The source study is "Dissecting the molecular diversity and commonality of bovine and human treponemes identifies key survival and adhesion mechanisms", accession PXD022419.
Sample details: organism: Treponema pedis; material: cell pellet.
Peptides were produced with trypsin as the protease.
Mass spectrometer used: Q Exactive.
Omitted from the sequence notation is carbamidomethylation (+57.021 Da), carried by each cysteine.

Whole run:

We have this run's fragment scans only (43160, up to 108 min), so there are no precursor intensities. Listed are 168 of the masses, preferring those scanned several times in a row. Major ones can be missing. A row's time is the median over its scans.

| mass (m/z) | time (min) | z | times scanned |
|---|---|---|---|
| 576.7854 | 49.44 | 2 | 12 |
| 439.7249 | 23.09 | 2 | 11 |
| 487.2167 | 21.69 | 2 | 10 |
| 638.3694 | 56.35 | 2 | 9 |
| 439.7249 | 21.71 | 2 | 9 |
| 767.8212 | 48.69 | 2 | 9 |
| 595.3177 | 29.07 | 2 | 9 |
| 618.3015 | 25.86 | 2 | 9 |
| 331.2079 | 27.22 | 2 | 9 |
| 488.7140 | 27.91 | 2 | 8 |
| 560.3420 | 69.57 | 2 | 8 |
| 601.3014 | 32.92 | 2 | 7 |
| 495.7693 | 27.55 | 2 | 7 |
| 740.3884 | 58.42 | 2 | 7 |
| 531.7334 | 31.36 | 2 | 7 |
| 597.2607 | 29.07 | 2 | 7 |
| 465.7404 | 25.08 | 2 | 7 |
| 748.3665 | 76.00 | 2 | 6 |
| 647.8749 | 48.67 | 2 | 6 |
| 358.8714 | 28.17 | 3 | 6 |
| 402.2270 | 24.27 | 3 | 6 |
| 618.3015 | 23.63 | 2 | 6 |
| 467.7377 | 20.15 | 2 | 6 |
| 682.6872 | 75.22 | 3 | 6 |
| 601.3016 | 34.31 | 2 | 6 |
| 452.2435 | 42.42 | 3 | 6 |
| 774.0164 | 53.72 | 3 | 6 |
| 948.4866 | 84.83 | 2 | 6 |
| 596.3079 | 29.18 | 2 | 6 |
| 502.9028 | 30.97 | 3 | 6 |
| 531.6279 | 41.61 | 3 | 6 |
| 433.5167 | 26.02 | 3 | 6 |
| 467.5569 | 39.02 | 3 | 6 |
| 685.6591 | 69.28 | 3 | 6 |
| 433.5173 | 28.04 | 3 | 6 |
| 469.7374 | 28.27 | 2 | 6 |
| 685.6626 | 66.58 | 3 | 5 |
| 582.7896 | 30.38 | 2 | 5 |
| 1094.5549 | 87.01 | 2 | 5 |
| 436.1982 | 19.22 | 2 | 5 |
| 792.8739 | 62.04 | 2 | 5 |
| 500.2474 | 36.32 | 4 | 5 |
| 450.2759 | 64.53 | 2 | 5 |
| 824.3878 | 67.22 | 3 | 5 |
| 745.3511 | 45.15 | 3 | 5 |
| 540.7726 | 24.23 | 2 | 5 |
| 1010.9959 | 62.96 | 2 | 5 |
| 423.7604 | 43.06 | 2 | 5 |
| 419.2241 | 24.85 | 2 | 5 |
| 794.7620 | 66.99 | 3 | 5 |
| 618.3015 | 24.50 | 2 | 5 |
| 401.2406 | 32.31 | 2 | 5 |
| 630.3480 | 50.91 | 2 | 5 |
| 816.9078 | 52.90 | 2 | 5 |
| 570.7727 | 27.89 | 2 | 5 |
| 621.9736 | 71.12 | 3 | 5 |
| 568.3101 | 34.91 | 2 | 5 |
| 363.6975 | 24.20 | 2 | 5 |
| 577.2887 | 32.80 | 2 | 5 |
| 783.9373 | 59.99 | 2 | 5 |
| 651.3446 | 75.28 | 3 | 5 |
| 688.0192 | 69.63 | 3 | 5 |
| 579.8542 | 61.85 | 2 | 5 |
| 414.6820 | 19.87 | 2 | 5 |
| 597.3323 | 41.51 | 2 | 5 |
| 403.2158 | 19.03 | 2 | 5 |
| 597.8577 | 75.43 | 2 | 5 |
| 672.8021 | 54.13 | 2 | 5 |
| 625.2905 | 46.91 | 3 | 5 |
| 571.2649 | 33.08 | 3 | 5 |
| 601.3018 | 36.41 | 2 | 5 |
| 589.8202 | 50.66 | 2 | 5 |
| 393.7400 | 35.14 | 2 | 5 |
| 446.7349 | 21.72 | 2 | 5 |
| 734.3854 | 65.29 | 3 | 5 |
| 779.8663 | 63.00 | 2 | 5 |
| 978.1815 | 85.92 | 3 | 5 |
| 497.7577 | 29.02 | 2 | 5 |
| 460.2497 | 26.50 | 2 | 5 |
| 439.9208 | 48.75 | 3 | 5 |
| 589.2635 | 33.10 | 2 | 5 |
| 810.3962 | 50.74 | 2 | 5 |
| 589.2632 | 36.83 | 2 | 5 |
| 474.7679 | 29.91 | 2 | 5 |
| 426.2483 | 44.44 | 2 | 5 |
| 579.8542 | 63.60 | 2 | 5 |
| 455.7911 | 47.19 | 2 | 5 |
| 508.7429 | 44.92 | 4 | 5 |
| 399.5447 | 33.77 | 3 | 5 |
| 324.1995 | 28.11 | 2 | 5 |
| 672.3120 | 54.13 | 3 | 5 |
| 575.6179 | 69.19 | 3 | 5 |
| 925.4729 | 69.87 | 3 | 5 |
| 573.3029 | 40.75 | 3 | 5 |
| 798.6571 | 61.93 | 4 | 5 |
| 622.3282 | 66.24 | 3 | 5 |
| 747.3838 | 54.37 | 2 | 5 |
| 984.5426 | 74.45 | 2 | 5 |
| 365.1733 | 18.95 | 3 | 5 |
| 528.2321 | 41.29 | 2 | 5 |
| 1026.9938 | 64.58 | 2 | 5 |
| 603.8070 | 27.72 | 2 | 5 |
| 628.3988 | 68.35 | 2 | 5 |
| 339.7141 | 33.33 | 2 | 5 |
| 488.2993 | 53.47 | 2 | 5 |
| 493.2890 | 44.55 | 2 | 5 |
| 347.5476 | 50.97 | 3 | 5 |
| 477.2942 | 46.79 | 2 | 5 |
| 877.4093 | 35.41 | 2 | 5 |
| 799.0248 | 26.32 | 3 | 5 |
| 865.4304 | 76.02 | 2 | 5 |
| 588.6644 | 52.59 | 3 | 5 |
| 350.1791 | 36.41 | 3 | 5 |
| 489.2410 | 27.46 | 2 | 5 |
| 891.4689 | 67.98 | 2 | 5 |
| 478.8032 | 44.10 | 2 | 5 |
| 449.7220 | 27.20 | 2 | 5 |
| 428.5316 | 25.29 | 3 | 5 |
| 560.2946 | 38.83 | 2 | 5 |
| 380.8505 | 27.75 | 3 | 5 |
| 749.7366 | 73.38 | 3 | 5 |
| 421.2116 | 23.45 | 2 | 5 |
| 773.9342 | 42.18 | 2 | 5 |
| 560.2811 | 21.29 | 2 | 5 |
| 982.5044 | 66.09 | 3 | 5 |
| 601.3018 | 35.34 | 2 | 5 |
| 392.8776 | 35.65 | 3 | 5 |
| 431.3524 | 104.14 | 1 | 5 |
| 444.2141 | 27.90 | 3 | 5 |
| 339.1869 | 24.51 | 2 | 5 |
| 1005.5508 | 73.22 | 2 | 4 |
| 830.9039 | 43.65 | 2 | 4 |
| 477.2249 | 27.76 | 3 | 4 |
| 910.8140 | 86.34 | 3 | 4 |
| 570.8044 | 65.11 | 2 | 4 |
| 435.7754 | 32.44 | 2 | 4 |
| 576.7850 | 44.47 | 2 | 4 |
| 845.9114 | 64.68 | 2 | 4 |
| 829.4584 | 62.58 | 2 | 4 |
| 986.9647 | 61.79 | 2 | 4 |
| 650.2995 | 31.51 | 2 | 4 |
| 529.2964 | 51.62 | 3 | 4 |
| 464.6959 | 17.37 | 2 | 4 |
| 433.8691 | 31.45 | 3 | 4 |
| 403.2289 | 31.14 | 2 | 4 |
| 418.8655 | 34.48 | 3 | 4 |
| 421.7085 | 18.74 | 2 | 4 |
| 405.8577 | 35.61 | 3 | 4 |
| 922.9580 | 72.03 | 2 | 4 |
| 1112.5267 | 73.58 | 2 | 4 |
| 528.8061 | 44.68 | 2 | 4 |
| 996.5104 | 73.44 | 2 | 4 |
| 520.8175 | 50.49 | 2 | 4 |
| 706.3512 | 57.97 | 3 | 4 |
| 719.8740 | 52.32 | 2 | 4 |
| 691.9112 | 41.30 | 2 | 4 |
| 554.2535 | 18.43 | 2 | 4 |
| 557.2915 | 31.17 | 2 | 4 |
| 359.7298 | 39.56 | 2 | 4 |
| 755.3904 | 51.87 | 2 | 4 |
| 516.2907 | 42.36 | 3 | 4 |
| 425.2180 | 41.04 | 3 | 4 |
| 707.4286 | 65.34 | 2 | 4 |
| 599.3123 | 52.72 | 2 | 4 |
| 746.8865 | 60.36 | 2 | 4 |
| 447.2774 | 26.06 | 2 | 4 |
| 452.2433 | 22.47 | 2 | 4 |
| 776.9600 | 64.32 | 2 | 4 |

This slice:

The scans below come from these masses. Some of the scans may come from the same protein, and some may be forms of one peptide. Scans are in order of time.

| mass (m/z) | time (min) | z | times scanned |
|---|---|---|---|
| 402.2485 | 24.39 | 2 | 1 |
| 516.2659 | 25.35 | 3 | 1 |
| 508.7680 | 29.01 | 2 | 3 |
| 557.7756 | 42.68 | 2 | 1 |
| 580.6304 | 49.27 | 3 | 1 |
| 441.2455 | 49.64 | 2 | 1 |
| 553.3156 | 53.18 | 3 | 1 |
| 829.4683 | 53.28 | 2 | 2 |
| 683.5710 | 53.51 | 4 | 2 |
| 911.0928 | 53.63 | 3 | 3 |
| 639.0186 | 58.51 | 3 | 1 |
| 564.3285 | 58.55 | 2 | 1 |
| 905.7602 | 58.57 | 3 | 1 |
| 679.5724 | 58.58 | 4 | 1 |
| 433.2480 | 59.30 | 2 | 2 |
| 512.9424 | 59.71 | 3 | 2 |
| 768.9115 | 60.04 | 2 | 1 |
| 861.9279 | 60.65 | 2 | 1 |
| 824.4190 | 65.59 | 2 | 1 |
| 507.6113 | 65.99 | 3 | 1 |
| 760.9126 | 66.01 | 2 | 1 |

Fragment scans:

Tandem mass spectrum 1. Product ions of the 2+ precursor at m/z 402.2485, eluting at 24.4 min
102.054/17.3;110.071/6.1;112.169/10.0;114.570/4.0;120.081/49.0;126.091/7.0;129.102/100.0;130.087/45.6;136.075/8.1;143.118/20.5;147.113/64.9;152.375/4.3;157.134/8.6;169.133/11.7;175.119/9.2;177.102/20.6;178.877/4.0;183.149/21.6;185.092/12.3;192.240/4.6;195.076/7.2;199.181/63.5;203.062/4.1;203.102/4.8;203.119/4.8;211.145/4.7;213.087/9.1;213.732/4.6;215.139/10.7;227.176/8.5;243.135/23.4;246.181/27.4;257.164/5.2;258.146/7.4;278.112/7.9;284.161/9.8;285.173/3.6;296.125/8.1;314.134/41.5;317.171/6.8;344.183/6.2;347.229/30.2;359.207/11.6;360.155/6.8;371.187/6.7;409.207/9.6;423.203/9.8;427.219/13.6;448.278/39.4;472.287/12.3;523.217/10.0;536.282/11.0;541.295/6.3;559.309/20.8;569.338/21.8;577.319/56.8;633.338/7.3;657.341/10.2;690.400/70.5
First choice: ILETTVK
How sure: about even
Next best: LIETTVK [about even]
These differ only by I and L, which have the same mass.
Source protein: Fructose-bisphosphate aldolase class 1 (fda, S5ZL84, Treponema pedis)
Explained peaks (top candidate): 147.113: y1, 246.181: y2, 347.229: y3, 448.278: y4, 577.319: y5, 690.400: y6, 227.176: b2, 129.102: y1-H2O, 130.087: y1-NH3, 559.309: y5-H2O, 199.181: a2, 185.092: internal-TT-H2O, 203.102: internal-TT, 215.139: internal-LE-CO, 243.135: internal-LE, 344.183: internal-LET, 102.054: imm E

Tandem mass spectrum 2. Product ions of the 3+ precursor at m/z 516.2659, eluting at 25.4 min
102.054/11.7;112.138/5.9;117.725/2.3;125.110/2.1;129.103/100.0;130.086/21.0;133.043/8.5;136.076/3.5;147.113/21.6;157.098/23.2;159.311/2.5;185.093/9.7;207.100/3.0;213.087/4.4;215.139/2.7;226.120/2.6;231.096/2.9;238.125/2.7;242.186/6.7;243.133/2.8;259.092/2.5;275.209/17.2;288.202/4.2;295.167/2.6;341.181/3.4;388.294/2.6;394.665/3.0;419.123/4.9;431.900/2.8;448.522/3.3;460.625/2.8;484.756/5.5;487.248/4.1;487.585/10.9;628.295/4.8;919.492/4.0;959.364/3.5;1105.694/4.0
First choice: SPDKAECEEILKK
How sure: highly likely
Source protein: Fructose-bisphosphate aldolase class 1 (fda, S5ZL84, Treponema pedis)
Explained peaks: 147.113: y1, 275.209: y2, 388.294: y3, 919.492: y7, 185.093: b2, 628.295: b6, 394.665: b7++, 129.103: y1-H2O, 130.086: y1-NH3, 157.098: a2, 341.181: internal-PDK, 419.123: internal-ECE, 102.054: imm E, 133.043: imm C(cam)

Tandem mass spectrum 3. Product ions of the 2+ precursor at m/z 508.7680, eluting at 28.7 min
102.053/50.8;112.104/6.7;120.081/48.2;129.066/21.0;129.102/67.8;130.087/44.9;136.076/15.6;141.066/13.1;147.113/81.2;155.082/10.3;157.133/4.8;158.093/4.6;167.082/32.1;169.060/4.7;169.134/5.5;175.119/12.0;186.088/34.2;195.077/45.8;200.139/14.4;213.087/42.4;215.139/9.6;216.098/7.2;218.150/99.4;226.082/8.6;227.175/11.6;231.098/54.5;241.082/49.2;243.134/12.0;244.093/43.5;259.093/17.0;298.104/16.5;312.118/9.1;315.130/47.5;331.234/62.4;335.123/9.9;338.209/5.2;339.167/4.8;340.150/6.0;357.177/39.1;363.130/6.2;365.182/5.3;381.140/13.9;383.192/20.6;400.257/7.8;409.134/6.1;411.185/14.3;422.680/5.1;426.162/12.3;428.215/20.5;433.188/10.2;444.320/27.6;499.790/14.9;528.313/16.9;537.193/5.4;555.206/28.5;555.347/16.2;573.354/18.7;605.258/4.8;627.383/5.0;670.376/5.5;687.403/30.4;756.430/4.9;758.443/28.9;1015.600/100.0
First choice: EEANELLAK
How sure: almost certain
Source protein: Fructose-bisphosphate aldolase class 1 (fda, S5ZL84, Treponema pedis)
Explained peaks: 147.113: y1, 218.150: y2, 331.234: y3, 444.320: y4, 687.403: y6, 758.443: y7, 259.093: b2, 129.102: y1-H2O, 130.087: y1-NH3, 200.139: y2-H2O, 555.347: y5-H2O, 670.376: y6-NH3, 241.082: b2-H2O, 312.118: b3-H2O, 426.162: b4-H2O, 555.206: b5-H2O, 102.053: a1, 231.098: a2, 158.093: internal-AN-CO, 186.088: internal-AN, 215.139: internal-EL-CO, 216.098: internal-NE-CO, 226.082: internal-NE-H2O, 227.175: internal-LL, 243.134: internal-EL, 244.093: internal-NE, 315.130: internal-EAN, 339.167: internal-NEL-H2O, 357.177: internal-NEL, 428.215: internal-ANEL
Looks chimeric with: FNEVGAGPVK (2+), giving 400.257: y4, 528.313: y6, 627.383: y7, 756.430: y8

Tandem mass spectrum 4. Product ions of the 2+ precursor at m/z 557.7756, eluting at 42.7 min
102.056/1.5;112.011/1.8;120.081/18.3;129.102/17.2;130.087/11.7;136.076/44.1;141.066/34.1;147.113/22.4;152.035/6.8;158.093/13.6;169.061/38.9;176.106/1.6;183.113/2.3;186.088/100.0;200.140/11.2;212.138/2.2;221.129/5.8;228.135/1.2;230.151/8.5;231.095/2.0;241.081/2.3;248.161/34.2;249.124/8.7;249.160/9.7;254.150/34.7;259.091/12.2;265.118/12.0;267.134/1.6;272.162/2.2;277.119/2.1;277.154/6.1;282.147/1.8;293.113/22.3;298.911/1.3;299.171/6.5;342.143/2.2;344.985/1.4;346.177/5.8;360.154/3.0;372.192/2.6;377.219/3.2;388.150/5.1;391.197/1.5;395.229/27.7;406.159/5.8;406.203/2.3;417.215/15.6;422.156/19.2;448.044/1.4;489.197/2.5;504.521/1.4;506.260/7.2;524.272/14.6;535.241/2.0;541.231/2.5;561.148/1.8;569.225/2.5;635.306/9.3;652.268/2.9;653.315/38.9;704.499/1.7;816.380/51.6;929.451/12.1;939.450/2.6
First choice: ANLYEEFTK
How sure: almost certain
Source protein: Fructose-bisphosphate aldolase class 1 (fda, S5ZL84, Treponema pedis)
Explained peaks: 147.113: y1, 248.161: y2, 395.229: y3, 524.272: y4, 653.315: y5, 816.380: y6, 186.088: b2, 299.171: b3, 129.102: y1-H2O, 130.087: y1-NH3, 230.151: y2-H2O, 377.219: y3-H2O, 506.260: y4-H2O, 635.306: y5-H2O, 169.061: b2-NH3, 282.147: b3-NH3, 158.093: a2, 200.140: internal-NL-CO, 221.129: internal-FT-CO, 228.135: internal-NL, 231.095: internal-EE-CO, 241.081: internal-EE-H2O, 249.124: internal-FT, 249.160: internal-LY-CO, 259.091: internal-EE, 265.118: internal-YE-CO, 277.119: internal-EF, 277.154: internal-LY, 293.113: internal-YE, 388.150: internal-EEF-H2O, 391.197: internal-NLY, 406.159: internal-EEF, 422.156: internal-YEE, 535.241: internal-LYEE, 569.225: internal-YEEF, 102.056: imm E, 120.081: imm F, 136.076: imm Y

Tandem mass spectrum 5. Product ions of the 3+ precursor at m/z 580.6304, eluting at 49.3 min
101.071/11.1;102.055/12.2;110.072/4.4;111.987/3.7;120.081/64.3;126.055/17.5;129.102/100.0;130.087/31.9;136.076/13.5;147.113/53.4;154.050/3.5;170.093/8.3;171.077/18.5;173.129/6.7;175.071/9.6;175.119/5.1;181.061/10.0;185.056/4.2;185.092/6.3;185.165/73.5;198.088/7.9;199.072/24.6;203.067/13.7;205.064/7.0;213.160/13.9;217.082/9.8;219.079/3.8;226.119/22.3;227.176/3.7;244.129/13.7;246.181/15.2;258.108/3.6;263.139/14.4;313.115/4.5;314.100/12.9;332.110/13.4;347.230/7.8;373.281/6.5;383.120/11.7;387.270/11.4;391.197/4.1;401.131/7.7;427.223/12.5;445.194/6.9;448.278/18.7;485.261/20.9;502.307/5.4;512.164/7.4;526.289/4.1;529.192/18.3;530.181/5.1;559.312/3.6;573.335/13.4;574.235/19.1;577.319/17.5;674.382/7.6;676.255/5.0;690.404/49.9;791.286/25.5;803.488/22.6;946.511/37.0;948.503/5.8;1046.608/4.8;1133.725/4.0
First choice: QSDSEFDKILETTVK
How sure: almost certain
Source protein: Fructose-bisphosphate aldolase class 1 (fda, S5ZL84, Treponema pedis)
Explained peaks: 147.113: y1, 246.181: y2, 347.230: y3, 448.278: y4, 577.319: y5, 690.404: y6, 803.488: y7, 1046.608: y9, 129.102: y1-H2O, 130.087: y1-NH3, 559.312: y5-H2O, 198.088: b2-H2O, 199.072: b2-NH3, 313.115: b3-H2O, 314.100: b3-NH3, 401.131: b4-NH3, 529.192: b5-H2O, 676.255: b6-H2O, 791.286: b7-H2O, 101.071: a1, 175.071: internal-SD-CO, 185.056: internal-SD-H2O, 203.067: internal-SD, 217.082: internal-SE, 227.176: internal-IL, 244.129: internal-DK, 332.110: internal-DSE, 391.197: internal-FDK, 102.055: imm E, 120.081: imm F

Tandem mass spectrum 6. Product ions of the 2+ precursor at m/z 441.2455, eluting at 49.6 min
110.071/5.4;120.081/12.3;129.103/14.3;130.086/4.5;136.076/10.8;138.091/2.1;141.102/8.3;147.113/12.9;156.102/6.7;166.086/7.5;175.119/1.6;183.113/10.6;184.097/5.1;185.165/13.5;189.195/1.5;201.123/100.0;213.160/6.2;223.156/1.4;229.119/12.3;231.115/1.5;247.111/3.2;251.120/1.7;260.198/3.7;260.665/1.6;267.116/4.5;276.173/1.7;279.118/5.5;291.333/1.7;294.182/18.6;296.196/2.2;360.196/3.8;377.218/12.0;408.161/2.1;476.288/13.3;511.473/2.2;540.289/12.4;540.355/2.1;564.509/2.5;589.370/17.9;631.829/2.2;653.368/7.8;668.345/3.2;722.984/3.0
First choice: DLLVM(+15.99)FK
How sure: highly likely
Source protein: Fructose-bisphosphate aldolase class 1 (fda, S5ZL84, Treponema pedis)
Explained peaks: 147.113: y1, 294.182: y2, 540.289: y4, 653.368: y5, 229.119: b2, 129.103: y1-H2O, 130.086: y1-NH3, 276.173: y2-H2O, 377.218: y3-CH4SO, 476.288: y4-CH4SO, 589.370: y5-CH4SO, 201.123: a2, 185.165: internal-LV-CO, 213.160: internal-LV, 247.111: internal-VM(+15.99), 360.196: internal-LVM(+15.99), 120.081: imm F

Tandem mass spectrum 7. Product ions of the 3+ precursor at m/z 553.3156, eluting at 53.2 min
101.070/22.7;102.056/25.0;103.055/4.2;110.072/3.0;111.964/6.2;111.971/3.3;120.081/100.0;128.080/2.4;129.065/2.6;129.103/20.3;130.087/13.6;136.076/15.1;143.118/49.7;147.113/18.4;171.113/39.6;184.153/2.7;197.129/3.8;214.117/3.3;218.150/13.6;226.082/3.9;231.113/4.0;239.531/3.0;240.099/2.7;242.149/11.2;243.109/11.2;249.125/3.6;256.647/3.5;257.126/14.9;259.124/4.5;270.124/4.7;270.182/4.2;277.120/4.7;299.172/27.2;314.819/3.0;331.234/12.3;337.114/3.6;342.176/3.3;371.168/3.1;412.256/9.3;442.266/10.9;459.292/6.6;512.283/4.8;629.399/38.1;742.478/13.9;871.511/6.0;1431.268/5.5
First choice: AVVNQQFELGIQIAK
How sure: almost certain
Source protein: Fructose-bisphosphate aldolase class 1 (fda, S5ZL84, Treponema pedis)
Explained peaks: 147.113: y1, 218.150: y2, 331.234: y3, 459.292: y4, 629.399: y6, 742.478: y7, 171.113: b2, 270.182: b3, 512.283: b5, 129.103: y1-H2O, 130.087: y1-NH3, 442.266: y4-NH3, 143.118: a2, 214.117: internal-VN, 242.149: internal-IQ, 243.109: internal-NQ, 249.125: internal-FE-CO, 257.126: internal-QQ, 277.120: internal-FE, 299.172: internal-GIQ, 342.176: internal-VNQ, 371.168: internal-NQQ, 412.256: internal-LGIQ, 101.070: imm Q, 102.056: imm E, 120.081: imm F

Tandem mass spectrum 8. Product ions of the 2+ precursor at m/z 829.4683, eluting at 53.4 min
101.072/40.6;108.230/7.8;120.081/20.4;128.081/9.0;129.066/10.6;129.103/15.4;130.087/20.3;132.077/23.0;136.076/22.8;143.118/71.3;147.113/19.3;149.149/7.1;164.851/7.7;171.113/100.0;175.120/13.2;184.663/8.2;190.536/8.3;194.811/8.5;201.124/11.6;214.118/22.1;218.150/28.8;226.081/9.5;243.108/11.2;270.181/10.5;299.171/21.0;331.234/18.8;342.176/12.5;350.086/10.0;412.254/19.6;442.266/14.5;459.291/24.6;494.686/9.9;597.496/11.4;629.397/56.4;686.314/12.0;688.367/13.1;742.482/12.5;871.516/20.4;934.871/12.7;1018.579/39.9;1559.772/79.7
The same neutral mass as scan 7, in a different charge state and at about the same time. The peaks in common include that scan's b2, b3, y1, y2, y3, y4, y6 and y7.
First choice: AVVNQQFELGIQIAK
How sure: almost certain
Source protein: Fructose-bisphosphate aldolase class 1 (fda, S5ZL84, Treponema pedis)
Explained peaks: 147.113: y1, 218.150: y2, 331.234: y3, 459.291: y4, 629.397: y6, 742.482: y7, 871.516: y8, 171.113: b2, 270.181: b3, 129.103: y1-H2O, 130.087: y1-NH3, 201.124: y2-NH3, 442.266: y4-NH3, 143.118: a2, 214.118: internal-VN, 243.108: internal-NQ, 299.171: internal-GIQ, 342.176: internal-VNQ, 412.254: internal-LGIQ, 101.072: imm Q, 120.081: imm F

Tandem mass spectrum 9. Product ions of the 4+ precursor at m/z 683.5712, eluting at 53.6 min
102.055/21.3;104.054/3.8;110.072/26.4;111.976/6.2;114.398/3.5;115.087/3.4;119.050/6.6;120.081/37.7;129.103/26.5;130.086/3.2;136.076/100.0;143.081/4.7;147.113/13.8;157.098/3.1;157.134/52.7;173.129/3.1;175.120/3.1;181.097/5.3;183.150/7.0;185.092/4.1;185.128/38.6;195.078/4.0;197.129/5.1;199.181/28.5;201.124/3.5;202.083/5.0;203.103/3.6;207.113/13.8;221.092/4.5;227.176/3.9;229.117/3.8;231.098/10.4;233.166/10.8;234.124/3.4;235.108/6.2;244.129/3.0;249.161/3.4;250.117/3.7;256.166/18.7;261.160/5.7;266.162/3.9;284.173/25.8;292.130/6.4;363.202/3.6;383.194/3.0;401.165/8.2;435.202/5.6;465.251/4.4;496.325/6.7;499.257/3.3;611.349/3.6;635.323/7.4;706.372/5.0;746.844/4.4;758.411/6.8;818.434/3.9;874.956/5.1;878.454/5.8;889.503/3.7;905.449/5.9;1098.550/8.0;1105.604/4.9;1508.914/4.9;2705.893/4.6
First choice: ALAAYGVAETEYSNEEQM(+15.99)FDLVHK
How sure: highly likely
Source protein: Fructose-bisphosphate aldolase class 1 (fda, S5ZL84, Treponema pedis)
Explained peaks: 147.113: y1, 284.173: y2, 496.325: y4, 611.349: y5, 758.411: y6, 905.449: y7, 746.844: y12++, 185.128: b2, 256.166: b3, 129.103: y1-H2O, 130.086: y1-NH3, 266.162: y2-H2O, 157.134: a2, 115.087: internal-AA-CO, 143.081: internal-AA, 157.098: internal-GV, 201.124: internal-DL-CO, 202.083: internal-SN, 203.103: internal-ET-CO, 207.113: internal-AY-CO, 221.092: internal-YG, 229.117: internal-DL, 231.098: internal-ET, 235.108: internal-AY, 292.130: internal-AYG, 102.055: imm E, 104.054: imm M, 110.072: imm H, 120.081: imm F, 136.076: imm Y

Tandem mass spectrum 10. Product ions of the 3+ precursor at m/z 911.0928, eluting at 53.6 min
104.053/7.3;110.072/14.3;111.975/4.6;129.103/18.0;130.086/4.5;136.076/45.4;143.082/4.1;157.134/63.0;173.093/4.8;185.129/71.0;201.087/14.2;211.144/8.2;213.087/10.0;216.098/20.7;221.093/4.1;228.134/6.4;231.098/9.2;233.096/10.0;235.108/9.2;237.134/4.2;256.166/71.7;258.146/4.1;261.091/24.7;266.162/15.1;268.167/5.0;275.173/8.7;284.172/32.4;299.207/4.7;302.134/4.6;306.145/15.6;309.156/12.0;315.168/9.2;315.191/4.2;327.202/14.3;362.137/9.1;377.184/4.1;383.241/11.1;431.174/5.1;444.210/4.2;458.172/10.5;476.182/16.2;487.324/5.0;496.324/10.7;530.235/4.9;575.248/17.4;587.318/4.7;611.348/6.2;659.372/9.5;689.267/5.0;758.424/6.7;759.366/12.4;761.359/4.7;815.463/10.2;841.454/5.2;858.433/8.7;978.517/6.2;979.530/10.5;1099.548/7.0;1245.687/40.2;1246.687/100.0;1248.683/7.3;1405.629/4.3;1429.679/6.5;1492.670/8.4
Same neutral mass as scan 9, at another charge and at about the same time. Shared peaks include that scan's b2, b3, y2, y4, y5 and y6.
First choice: ALAAYGVAETEYSNEEQM(+15.99)FDLVHK
How sure: highly likely
Source protein: Fructose-bisphosphate aldolase class 1 (fda, S5ZL84, Treponema pedis)
Explained peaks: 284.172: y2, 383.241: y3, 496.324: y4, 611.348: y5, 758.424: y6, 1405.629: y11, 1492.670: y12, 185.129: b2, 256.166: b3, 327.202: b4, 129.103: y1-H2O, 130.086: y1-NH3, 266.162: y2-H2O, 841.454: y7-CH4SO, 157.134: a2, 299.207: a4, 143.082: internal-AA, 173.093: internal-AE-CO, 201.087: internal-AE, 213.087: internal-ET-H2O, 221.093: internal-YG, 228.134: internal-GVA, 231.098: internal-ET, 235.108: internal-AY, 237.134: internal-VH, 302.134: internal-AET, 306.145: internal-AAY, 431.174: internal-AETE, 104.053: imm M, 110.072: imm H, 136.076: imm Y
Looks chimeric with: METNVPGIYGVGDVIQK (2+), giving 261.091: b2, 275.173: y2, 362.137: b3, 476.182: b4, 487.324: y4, 575.248: b5, 659.372: y6, 815.463: y8, 1245.687: y12

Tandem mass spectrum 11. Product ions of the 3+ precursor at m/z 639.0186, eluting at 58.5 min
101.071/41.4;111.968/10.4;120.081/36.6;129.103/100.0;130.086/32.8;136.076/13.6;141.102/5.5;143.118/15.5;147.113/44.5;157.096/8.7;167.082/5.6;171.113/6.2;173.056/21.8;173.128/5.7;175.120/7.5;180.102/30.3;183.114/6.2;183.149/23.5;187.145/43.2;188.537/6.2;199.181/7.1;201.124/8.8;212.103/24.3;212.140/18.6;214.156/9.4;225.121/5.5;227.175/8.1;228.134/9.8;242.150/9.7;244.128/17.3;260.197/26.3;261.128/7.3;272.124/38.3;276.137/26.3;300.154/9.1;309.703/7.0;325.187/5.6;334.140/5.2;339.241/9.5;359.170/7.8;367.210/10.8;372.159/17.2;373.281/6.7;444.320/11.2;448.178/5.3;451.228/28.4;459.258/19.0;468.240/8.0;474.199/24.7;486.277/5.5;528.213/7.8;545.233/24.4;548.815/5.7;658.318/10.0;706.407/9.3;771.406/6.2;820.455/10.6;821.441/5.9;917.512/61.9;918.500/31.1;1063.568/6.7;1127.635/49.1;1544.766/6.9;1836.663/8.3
First choice: DGVQLM(+15.99)KPIPNFDALLK
How sure: almost certain
Source protein: Fructose-bisphosphate aldolase class 1 (fda, S5ZL84, Treponema pedis)
Explained peaks: 147.113: y1, 260.197: y2, 373.281: y3, 187.145: y3++, 444.320: y4, 706.407: y6, 820.455: y7, 917.512: y8, 459.258: y8++, 1127.635: y10, 173.056: b2, 272.124: b3, 129.103: y1-H2O, 130.086: y1-NH3, 244.128: a3, 300.154: internal-DAL, 325.187: internal-IPN, 334.140: internal-FDA, 339.241: internal-KPI, 359.170: internal-PNF, 474.199: internal-PNFD, 486.277: internal-LM(+15.99)KP, 545.233: internal-PNFDA, 658.318: internal-PNFDAL, 101.071: imm Q, 120.081: imm F

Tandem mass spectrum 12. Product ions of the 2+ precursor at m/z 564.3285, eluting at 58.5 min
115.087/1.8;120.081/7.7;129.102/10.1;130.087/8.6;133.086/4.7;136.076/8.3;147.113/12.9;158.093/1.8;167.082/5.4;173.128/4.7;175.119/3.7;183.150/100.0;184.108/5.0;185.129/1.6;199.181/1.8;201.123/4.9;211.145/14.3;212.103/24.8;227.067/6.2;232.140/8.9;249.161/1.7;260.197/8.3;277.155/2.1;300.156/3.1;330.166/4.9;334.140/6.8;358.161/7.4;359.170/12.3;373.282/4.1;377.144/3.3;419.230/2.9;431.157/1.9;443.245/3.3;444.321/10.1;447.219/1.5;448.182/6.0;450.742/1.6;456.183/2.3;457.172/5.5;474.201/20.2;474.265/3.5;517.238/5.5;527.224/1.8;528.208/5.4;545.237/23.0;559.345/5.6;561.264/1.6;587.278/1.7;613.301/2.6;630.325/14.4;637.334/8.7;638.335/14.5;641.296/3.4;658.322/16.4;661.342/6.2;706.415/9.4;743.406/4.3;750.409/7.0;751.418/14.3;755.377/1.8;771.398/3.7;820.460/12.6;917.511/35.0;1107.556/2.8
Against scan 11, this peptide measures about 787.39 Da lighter. The peaks in common include scan 11's y1, y2, y3, y4, y6, y7 and y8.
First choice: PIPNFDALLK
How sure: almost certain
Source protein: Fructose-bisphosphate aldolase class 1 (fda, S5ZL84, Treponema pedis)
Explained peaks: 147.113: y1, 260.197: y2, 373.282: y3, 444.321: y4, 559.345: y5, 706.415: y6, 820.460: y7, 917.511: y8, 211.145: b2, 755.377: b7, 129.102: y1-H2O, 130.087: y1-NH3, 450.742: y8-NH3++, 183.150: a2, 184.108: internal-PN-CO, 185.129: internal-AL, 212.103: internal-PN, 300.156: internal-DAL, 334.140: internal-FDA, 359.170: internal-PNF, 377.144: internal-NFD, 448.182: internal-NFDA, 474.201: internal-PNFD, 545.237: internal-PNFDA, 658.322: internal-PNFDAL, 120.081: imm F

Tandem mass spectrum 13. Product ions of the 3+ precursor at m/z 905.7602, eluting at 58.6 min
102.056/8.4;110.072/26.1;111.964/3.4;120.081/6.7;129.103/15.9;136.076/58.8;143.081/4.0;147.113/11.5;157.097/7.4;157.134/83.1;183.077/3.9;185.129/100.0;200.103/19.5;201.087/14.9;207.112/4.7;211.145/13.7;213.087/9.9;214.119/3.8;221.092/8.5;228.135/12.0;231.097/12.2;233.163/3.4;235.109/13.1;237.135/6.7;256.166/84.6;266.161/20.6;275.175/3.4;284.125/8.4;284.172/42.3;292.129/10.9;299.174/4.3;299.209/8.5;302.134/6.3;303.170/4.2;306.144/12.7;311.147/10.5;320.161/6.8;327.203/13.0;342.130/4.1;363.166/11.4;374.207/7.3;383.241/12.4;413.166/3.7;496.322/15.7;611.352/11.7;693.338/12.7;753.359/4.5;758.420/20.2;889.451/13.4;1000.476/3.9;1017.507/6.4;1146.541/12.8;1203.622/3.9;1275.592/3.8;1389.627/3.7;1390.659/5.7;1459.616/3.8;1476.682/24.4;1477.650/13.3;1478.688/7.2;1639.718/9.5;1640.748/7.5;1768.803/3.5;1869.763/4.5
Compared with scan 9, the neutral mass is about 16.00 Da lighter. The peaks in common include that scan's b2, b3, y1, y2, y4, y5 and y6.
First choice: ALAAYGVAETEYSNEEQMFDLVHK
How sure: almost certain
Source protein: Fructose-bisphosphate aldolase class 1 (fda, S5ZL84, Treponema pedis)
Explained peaks: 147.113: y1, 284.172: y2, 383.241: y3, 496.322: y4, 611.352: y5, 758.420: y6, 1275.592: y10, 1476.682: y12, 1768.803: y14, 185.129: b2, 256.166: b3, 327.203: b4, 129.103: y1-H2O, 266.161: y2-H2O, 157.134: a2, 299.209: a4, 143.081: internal-AA, 157.097: internal-GV, 183.077: internal-AE-H2O, 201.087: internal-AE, 207.112: internal-AY-CO, 213.087: internal-ET-H2O, 221.092: internal-YG, 228.135: internal-GVA, 231.097: internal-ET, 235.109: internal-AY, 237.135: internal-VH, 284.125: internal-AET-H2O, 292.129: internal-AYG, 302.134: internal-AET, 306.144: internal-AAY, 320.161: internal-YGV, 363.166: internal-AAYG, 102.056: imm E, 110.072: imm H, 120.081: imm F, 136.076: imm Y

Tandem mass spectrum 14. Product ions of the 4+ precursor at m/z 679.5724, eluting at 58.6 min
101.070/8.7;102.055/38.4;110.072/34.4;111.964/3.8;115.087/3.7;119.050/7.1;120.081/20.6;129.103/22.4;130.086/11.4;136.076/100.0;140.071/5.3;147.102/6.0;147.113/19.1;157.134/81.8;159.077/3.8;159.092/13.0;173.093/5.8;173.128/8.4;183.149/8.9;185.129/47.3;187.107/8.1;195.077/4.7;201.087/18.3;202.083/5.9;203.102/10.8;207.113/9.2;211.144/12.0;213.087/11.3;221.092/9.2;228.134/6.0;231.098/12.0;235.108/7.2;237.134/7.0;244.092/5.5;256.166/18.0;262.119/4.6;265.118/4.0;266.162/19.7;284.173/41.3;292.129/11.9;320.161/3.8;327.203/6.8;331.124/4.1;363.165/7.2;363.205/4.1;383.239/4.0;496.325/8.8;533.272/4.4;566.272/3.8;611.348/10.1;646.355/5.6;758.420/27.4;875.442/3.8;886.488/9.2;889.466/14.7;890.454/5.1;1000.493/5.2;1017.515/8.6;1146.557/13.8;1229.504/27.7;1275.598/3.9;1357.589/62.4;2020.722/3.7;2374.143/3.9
The same neutral mass as scan 13, at another charge and at about the same time. Recurring here: scan 13's b4, y1, y2, y3, y4, y5, y6 and y10.
First choice: ALAAYGVAETEYSNEEQMFDLVHK
How sure: almost certain
Source protein: Fructose-bisphosphate aldolase class 1 (fda, S5ZL84, Treponema pedis)
Explained peaks: 147.113: y1, 284.173: y2, 383.239: y3, 496.325: y4, 611.348: y5, 758.420: y6, 889.466: y7, 1017.515: y8, 1146.557: y9, 1275.598: y10, 185.129: b2, 256.166: b3, 327.203: b4, 646.355: b7, 129.103: y1-H2O, 130.086: y1-NH3, 266.162: y2-H2O, 1000.493: y8-NH3, 157.134: a2, 173.093: internal-AE-CO, 201.087: internal-AE, 202.083: internal-SN, 203.102: internal-ET-CO, 207.113: internal-AY-CO, 213.087: internal-ET-H2O, 221.092: internal-YG, 228.134: internal-GVA, 231.098: internal-ET, 235.108: internal-AY, 237.134: internal-VH, 244.092: internal-NE, 292.129: internal-AYG, 320.161: internal-YGV, 331.124: internal-SNE, 363.165: internal-AAYG, 101.070: imm Q, 102.055: imm E, 110.072: imm H, 120.081: imm F, 136.076: imm Y

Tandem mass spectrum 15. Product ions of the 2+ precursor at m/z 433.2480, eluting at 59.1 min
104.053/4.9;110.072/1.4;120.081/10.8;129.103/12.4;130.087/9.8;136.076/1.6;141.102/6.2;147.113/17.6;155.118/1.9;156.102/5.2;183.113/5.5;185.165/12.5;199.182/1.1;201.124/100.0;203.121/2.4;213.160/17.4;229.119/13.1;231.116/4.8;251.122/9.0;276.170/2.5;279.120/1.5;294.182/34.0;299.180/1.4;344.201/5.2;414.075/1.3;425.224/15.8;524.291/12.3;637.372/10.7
Against scan 6, the neutral mass is about 16.00 Da lighter. Recurring here: scan 6's b2, y1 and y2. Shifted by that mass: that scan's y4 to 524.291, y5 to 637.372.
First choice: DLLVMFK
How sure: almost certain
Source protein: Fructose-bisphosphate aldolase class 1 (fda, S5ZL84, Treponema pedis)
Explained peaks: 147.113: y1, 294.182: y2, 425.224: y3, 524.291: y4, 637.372: y5, 229.119: b2, 129.103: y1-H2O, 130.087: y1-NH3, 276.170: y2-H2O, 201.124: a2, 185.165: internal-LV-CO, 203.121: internal-VM-CO, 213.160: internal-LV, 231.116: internal-VM, 344.201: internal-LVM, 104.053: imm M, 120.081: imm F

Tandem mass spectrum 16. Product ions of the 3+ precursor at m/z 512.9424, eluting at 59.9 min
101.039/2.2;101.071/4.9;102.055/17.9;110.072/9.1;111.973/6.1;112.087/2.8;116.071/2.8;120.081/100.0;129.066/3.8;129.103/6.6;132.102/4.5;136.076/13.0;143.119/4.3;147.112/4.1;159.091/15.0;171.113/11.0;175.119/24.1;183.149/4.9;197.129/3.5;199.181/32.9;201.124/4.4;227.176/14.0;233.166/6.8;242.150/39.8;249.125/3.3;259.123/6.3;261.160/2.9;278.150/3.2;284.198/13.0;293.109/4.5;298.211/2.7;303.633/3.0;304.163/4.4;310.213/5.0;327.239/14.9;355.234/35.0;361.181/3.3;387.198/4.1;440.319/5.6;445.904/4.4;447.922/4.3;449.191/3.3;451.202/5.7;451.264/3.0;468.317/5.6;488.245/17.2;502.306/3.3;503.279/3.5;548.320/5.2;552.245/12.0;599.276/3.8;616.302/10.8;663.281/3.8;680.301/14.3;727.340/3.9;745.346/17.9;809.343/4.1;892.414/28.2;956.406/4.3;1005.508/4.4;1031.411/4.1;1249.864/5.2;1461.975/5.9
First choice: ILGAILFEQTM(+15.99)ER
How sure: almost certain
Source protein: Fructose-bisphosphate aldolase class 1 (fda, S5ZL84, Treponema pedis)
Explained peaks: 175.119: y1, 304.163: y2, 451.202: y3, 552.245: y4, 680.301: y5, 809.343: y6, 956.406: y7, 227.176: b2, 284.198: b3, 355.234: b4, 468.317: b5, 387.198: y3-CH4SO, 488.245: y4-CH4SO, 616.302: y5-CH4SO, 663.281: y5-NH3, 745.346: y6-CH4SO, 892.414: y7-CH4SO, 1005.508: y8-CH4SO, 199.181: a2, 327.239: a4, 129.066: internal-GA, 143.119: internal-LG-CO, 171.113: internal-LG, 233.166: internal-LF-CO, 242.150: internal-LGA, 261.160: internal-LF, 298.211: internal-AIL, 101.071: imm Q, 102.055: imm E, 112.087: imm R-NH3, 120.081: imm F

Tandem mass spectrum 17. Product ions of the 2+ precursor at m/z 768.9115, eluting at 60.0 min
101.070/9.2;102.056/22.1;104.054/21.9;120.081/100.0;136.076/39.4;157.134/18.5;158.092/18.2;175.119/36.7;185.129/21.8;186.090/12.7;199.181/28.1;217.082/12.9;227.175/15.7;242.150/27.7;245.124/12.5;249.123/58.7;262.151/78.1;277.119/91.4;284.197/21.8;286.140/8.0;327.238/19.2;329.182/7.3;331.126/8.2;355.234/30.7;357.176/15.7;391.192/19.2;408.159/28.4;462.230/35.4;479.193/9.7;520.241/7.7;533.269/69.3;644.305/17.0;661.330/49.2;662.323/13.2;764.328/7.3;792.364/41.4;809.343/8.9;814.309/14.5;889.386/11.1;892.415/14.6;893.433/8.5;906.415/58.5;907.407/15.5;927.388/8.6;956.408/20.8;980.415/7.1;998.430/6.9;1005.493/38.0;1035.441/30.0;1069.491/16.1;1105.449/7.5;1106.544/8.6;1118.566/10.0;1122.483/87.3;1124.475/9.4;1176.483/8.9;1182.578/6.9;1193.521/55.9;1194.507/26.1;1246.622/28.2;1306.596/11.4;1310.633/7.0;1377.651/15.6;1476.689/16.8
The same neutral mass as scan 16, at another charge and at about the same time. The peaks in common include scan 16's b2, b3, b4, y1, y6 and y7.
First choice: ILGAILFEQTM(+15.99)ER
How sure: almost certain
Source protein: Fructose-bisphosphate aldolase class 1 (fda, S5ZL84, Treponema pedis)
Explained peaks: 175.119: y1, 809.343: y6, 956.408: y7, 1069.491: y8, 1182.578: y9, 1310.633: y11, 227.175: b2, 284.197: b3, 355.234: b4, 158.092: y1-NH3, 892.415: y7-CH4SO, 1005.493: y8-CH4SO, 199.181: a2, 327.238: a4, 242.150: internal-LGA, 101.070: imm Q, 102.056: imm E, 104.054: imm M, 120.081: imm F

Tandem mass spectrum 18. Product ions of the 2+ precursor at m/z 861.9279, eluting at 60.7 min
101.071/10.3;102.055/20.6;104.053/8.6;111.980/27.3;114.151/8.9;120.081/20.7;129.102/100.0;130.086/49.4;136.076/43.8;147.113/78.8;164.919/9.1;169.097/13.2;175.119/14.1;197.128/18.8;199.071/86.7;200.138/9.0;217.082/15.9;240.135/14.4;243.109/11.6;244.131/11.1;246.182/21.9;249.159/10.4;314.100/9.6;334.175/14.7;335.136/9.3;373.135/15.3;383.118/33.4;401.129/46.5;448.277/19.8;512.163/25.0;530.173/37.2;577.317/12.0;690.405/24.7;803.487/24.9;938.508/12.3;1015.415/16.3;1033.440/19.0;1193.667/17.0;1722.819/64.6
Relative to scan 5, this peptide measures about 17.03 Da lighter. Shared peaks include that scan's y1, y2, y4, y5, y6 and y7.
First choice: (-17.03)-QSDSEFDKILETTVK
How sure: almost certain
Source protein: Fructose-bisphosphate aldolase class 1 (fda, S5ZL84, Treponema pedis)
Explained peaks: 147.113: y1, 246.182: y2, 448.277: y4, 577.317: y5, 690.405: y6, 803.487: y7, 1193.667: y10, 199.071: b2, 314.100: b3, 401.129: b4, 530.173: b5, 1033.440: b9, 129.102: y1-H2O, 130.086: y1-NH3, 383.118: b4-H2O, 512.163: b5-H2O, 373.135: a4, 217.082: internal-SE, 244.131: internal-DK, 101.071: imm Q, 102.055: imm E, 120.081: imm F

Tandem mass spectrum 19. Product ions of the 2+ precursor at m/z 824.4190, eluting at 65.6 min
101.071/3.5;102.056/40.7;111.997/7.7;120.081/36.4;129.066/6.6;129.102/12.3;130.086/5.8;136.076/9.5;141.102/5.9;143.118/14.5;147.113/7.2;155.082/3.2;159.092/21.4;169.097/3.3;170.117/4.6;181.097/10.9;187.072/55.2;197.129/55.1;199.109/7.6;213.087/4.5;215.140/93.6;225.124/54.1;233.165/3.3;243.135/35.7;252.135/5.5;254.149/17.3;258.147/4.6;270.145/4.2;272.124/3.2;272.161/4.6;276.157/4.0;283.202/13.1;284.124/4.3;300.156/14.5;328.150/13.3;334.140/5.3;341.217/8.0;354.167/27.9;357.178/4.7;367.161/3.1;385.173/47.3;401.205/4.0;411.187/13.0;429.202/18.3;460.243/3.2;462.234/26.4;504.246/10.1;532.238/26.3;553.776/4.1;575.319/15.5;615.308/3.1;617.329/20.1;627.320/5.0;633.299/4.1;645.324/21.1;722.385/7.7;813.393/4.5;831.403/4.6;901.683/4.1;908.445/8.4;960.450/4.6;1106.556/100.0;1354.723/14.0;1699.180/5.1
First choice: EIEGIPTADFLWEK
How sure: almost certain
Source protein: Fructose-bisphosphate aldolase class 1 (fda, S5ZL84, Treponema pedis)
Explained peaks: 147.113: y1, 276.157: y2, 462.234: y3, 575.319: y4, 722.385: y5, 908.445: y7, 1106.556: y9, 553.776: y9++, 243.135: b2, 429.202: b4, 129.102: y1-H2O, 130.086: y1-NH3, 258.147: y2-H2O, 225.124: b2-H2O, 354.167: b3-H2O, 411.187: b4-H2O, 102.056: a1, 215.140: a2, 401.205: a4, 181.097: internal-PT-H2O, 187.072: internal-EG, 199.109: internal-PT, 252.135: internal-PTA-H2O, 270.145: internal-PTA, 300.156: internal-IEG, 334.140: internal-ADF, 385.173: internal-PTAD, 532.238: internal-PTADF, 645.324: internal-PTADFL, 120.081: imm F, 159.092: imm W

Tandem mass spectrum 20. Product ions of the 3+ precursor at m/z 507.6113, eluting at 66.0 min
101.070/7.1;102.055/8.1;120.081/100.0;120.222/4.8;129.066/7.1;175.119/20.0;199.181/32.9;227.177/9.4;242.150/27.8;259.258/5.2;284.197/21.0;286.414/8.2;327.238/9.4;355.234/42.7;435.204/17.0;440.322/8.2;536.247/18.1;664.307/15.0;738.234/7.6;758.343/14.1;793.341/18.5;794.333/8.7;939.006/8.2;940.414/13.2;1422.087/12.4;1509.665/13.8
Relative to scan 16, this peptide measures about 15.99 Da lighter. The peaks in common include scan 16's b2, b3, b4 and y1. Moved by the same mass: scan 16's y3 to 435.204, y4 to 536.247, y5 to 664.307, y6 to 793.341, y7 to 940.414.
First choice: ILGAILFEQTMER
How sure: almost certain
Source protein: Fructose-bisphosphate aldolase class 1 (fda, S5ZL84, Treponema pedis)
Explained peaks: 175.119: y1, 435.204: y3, 536.247: y4, 664.307: y5, 793.341: y6, 940.414: y7, 227.177: b2, 284.197: b3, 355.234: b4, 199.181: a2, 327.238: a4, 129.066: internal-GA, 242.150: internal-LGA, 101.070: imm Q, 102.055: imm E, 120.081: imm F

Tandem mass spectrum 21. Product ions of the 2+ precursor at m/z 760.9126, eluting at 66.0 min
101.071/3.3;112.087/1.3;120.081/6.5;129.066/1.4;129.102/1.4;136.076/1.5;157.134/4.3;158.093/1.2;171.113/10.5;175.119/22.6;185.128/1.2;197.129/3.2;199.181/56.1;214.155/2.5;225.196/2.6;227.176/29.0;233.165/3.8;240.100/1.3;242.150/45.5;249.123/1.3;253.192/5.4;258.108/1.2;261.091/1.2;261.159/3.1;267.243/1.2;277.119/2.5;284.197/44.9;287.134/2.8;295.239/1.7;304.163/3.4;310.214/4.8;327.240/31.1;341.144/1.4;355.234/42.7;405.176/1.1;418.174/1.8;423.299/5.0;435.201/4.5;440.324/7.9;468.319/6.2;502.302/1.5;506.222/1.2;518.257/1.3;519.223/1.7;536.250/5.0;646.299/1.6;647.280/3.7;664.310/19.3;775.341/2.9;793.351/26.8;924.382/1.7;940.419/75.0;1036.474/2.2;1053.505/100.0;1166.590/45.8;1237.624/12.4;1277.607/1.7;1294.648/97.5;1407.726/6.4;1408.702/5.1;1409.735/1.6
Same neutral mass as scan 20, at another charge and at about the same time. Recurring here: scan 20's b3, b4, y1, y3, y4, y5, y6 and y7.
First choice: ILGAILFEQTMER
How sure: almost certain
Source protein: Fructose-bisphosphate aldolase class 1 (fda, S5ZL84, Treponema pedis)
Explained peaks: 175.119: y1, 304.163: y2, 435.201: y3, 536.250: y4, 664.310: y5, 793.351: y6, 940.419: y7, 1053.505: y8, 1166.590: y9, 1237.624: y10, 1294.648: y11, 1407.726: y12, 227.176: b2, 284.197: b3, 355.234: b4, 468.319: b5, 158.093: y1-NH3, 287.134: y2-NH3, 418.174: y3-NH3, 519.223: y4-NH3, 646.299: y5-H2O, 647.280: y5-NH3, 775.341: y6-H2O, 1036.474: y8-NH3, 199.181: a2, 327.240: a4, 440.324: a5, 129.066: internal-GA, 157.134: internal-AI-CO, 171.113: internal-LG, 185.128: internal-AI, 233.165: internal-LF-CO, 240.100: internal-EQ-H2O, 242.150: internal-LGA, 249.123: internal-FE-CO, 258.108: internal-EQ, 261.091: internal-ME, 261.159: internal-LF, 277.119: internal-FE, 405.176: internal-FEQ, 506.222: internal-FEQT, 101.071: imm Q, 112.087: imm R-NH3, 120.081: imm F

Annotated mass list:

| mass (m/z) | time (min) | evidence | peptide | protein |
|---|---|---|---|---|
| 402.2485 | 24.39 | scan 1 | ILETTVK (I or L uncertain) | fda |
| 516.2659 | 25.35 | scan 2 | SPDKAECEEILKK | fda |
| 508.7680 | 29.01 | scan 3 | EEANELLAK | fda |
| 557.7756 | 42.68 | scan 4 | ANLYEEFTK | fda |
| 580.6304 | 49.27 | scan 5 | QSDSEFDKILETTVK | fda |
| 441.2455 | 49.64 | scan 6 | DLLVM(+15.99)FK | fda |
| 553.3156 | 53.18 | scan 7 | AVVNQQFELGIQIAK | fda |
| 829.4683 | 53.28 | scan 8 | AVVNQQFELGIQIAK | fda |
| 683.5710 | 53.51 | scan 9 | ALAAYGVAETEYSNEEQM(+15.99)FDLVHK | fda |
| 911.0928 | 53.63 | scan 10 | ALAAYGVAETEYSNEEQM(+15.99)FDLVHK | fda |
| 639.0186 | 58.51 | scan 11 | DGVQLM(+15.99)KPIPNFDALLK | fda |
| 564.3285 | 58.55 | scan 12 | PIPNFDALLK | fda |
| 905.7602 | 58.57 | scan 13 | ALAAYGVAETEYSNEEQMFDLVHK | fda |
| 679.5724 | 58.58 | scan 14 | ALAAYGVAETEYSNEEQMFDLVHK | fda |
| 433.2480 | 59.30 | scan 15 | DLLVMFK | fda |
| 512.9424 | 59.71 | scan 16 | ILGAILFEQTM(+15.99)ER | fda |
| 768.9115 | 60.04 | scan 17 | ILGAILFEQTM(+15.99)ER | fda |
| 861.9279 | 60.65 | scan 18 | (-17.03)-QSDSEFDKILETTVK | fda |
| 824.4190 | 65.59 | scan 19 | EIEGIPTADFLWEK | fda |
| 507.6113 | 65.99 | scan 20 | ILGAILFEQTMER | fda |
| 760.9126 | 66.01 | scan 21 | ILGAILFEQTMER | fda |

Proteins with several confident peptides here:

- Scans 1, 2, 3, 4, 5, 6, 7, 8, 9, 10, 11, 12, 13, 14, 15, 16, 17, 18, 19, 20 and 21: 12 peptides of Fructose-bisphosphate aldolase class 1 (fda, S5ZL84, Treponema pedis). These scans cover residues 39-62, 78-104, 122-138, 164-178, 193-205, 217-223, 230-238, 255-263 and 283-297 of its 305 residues.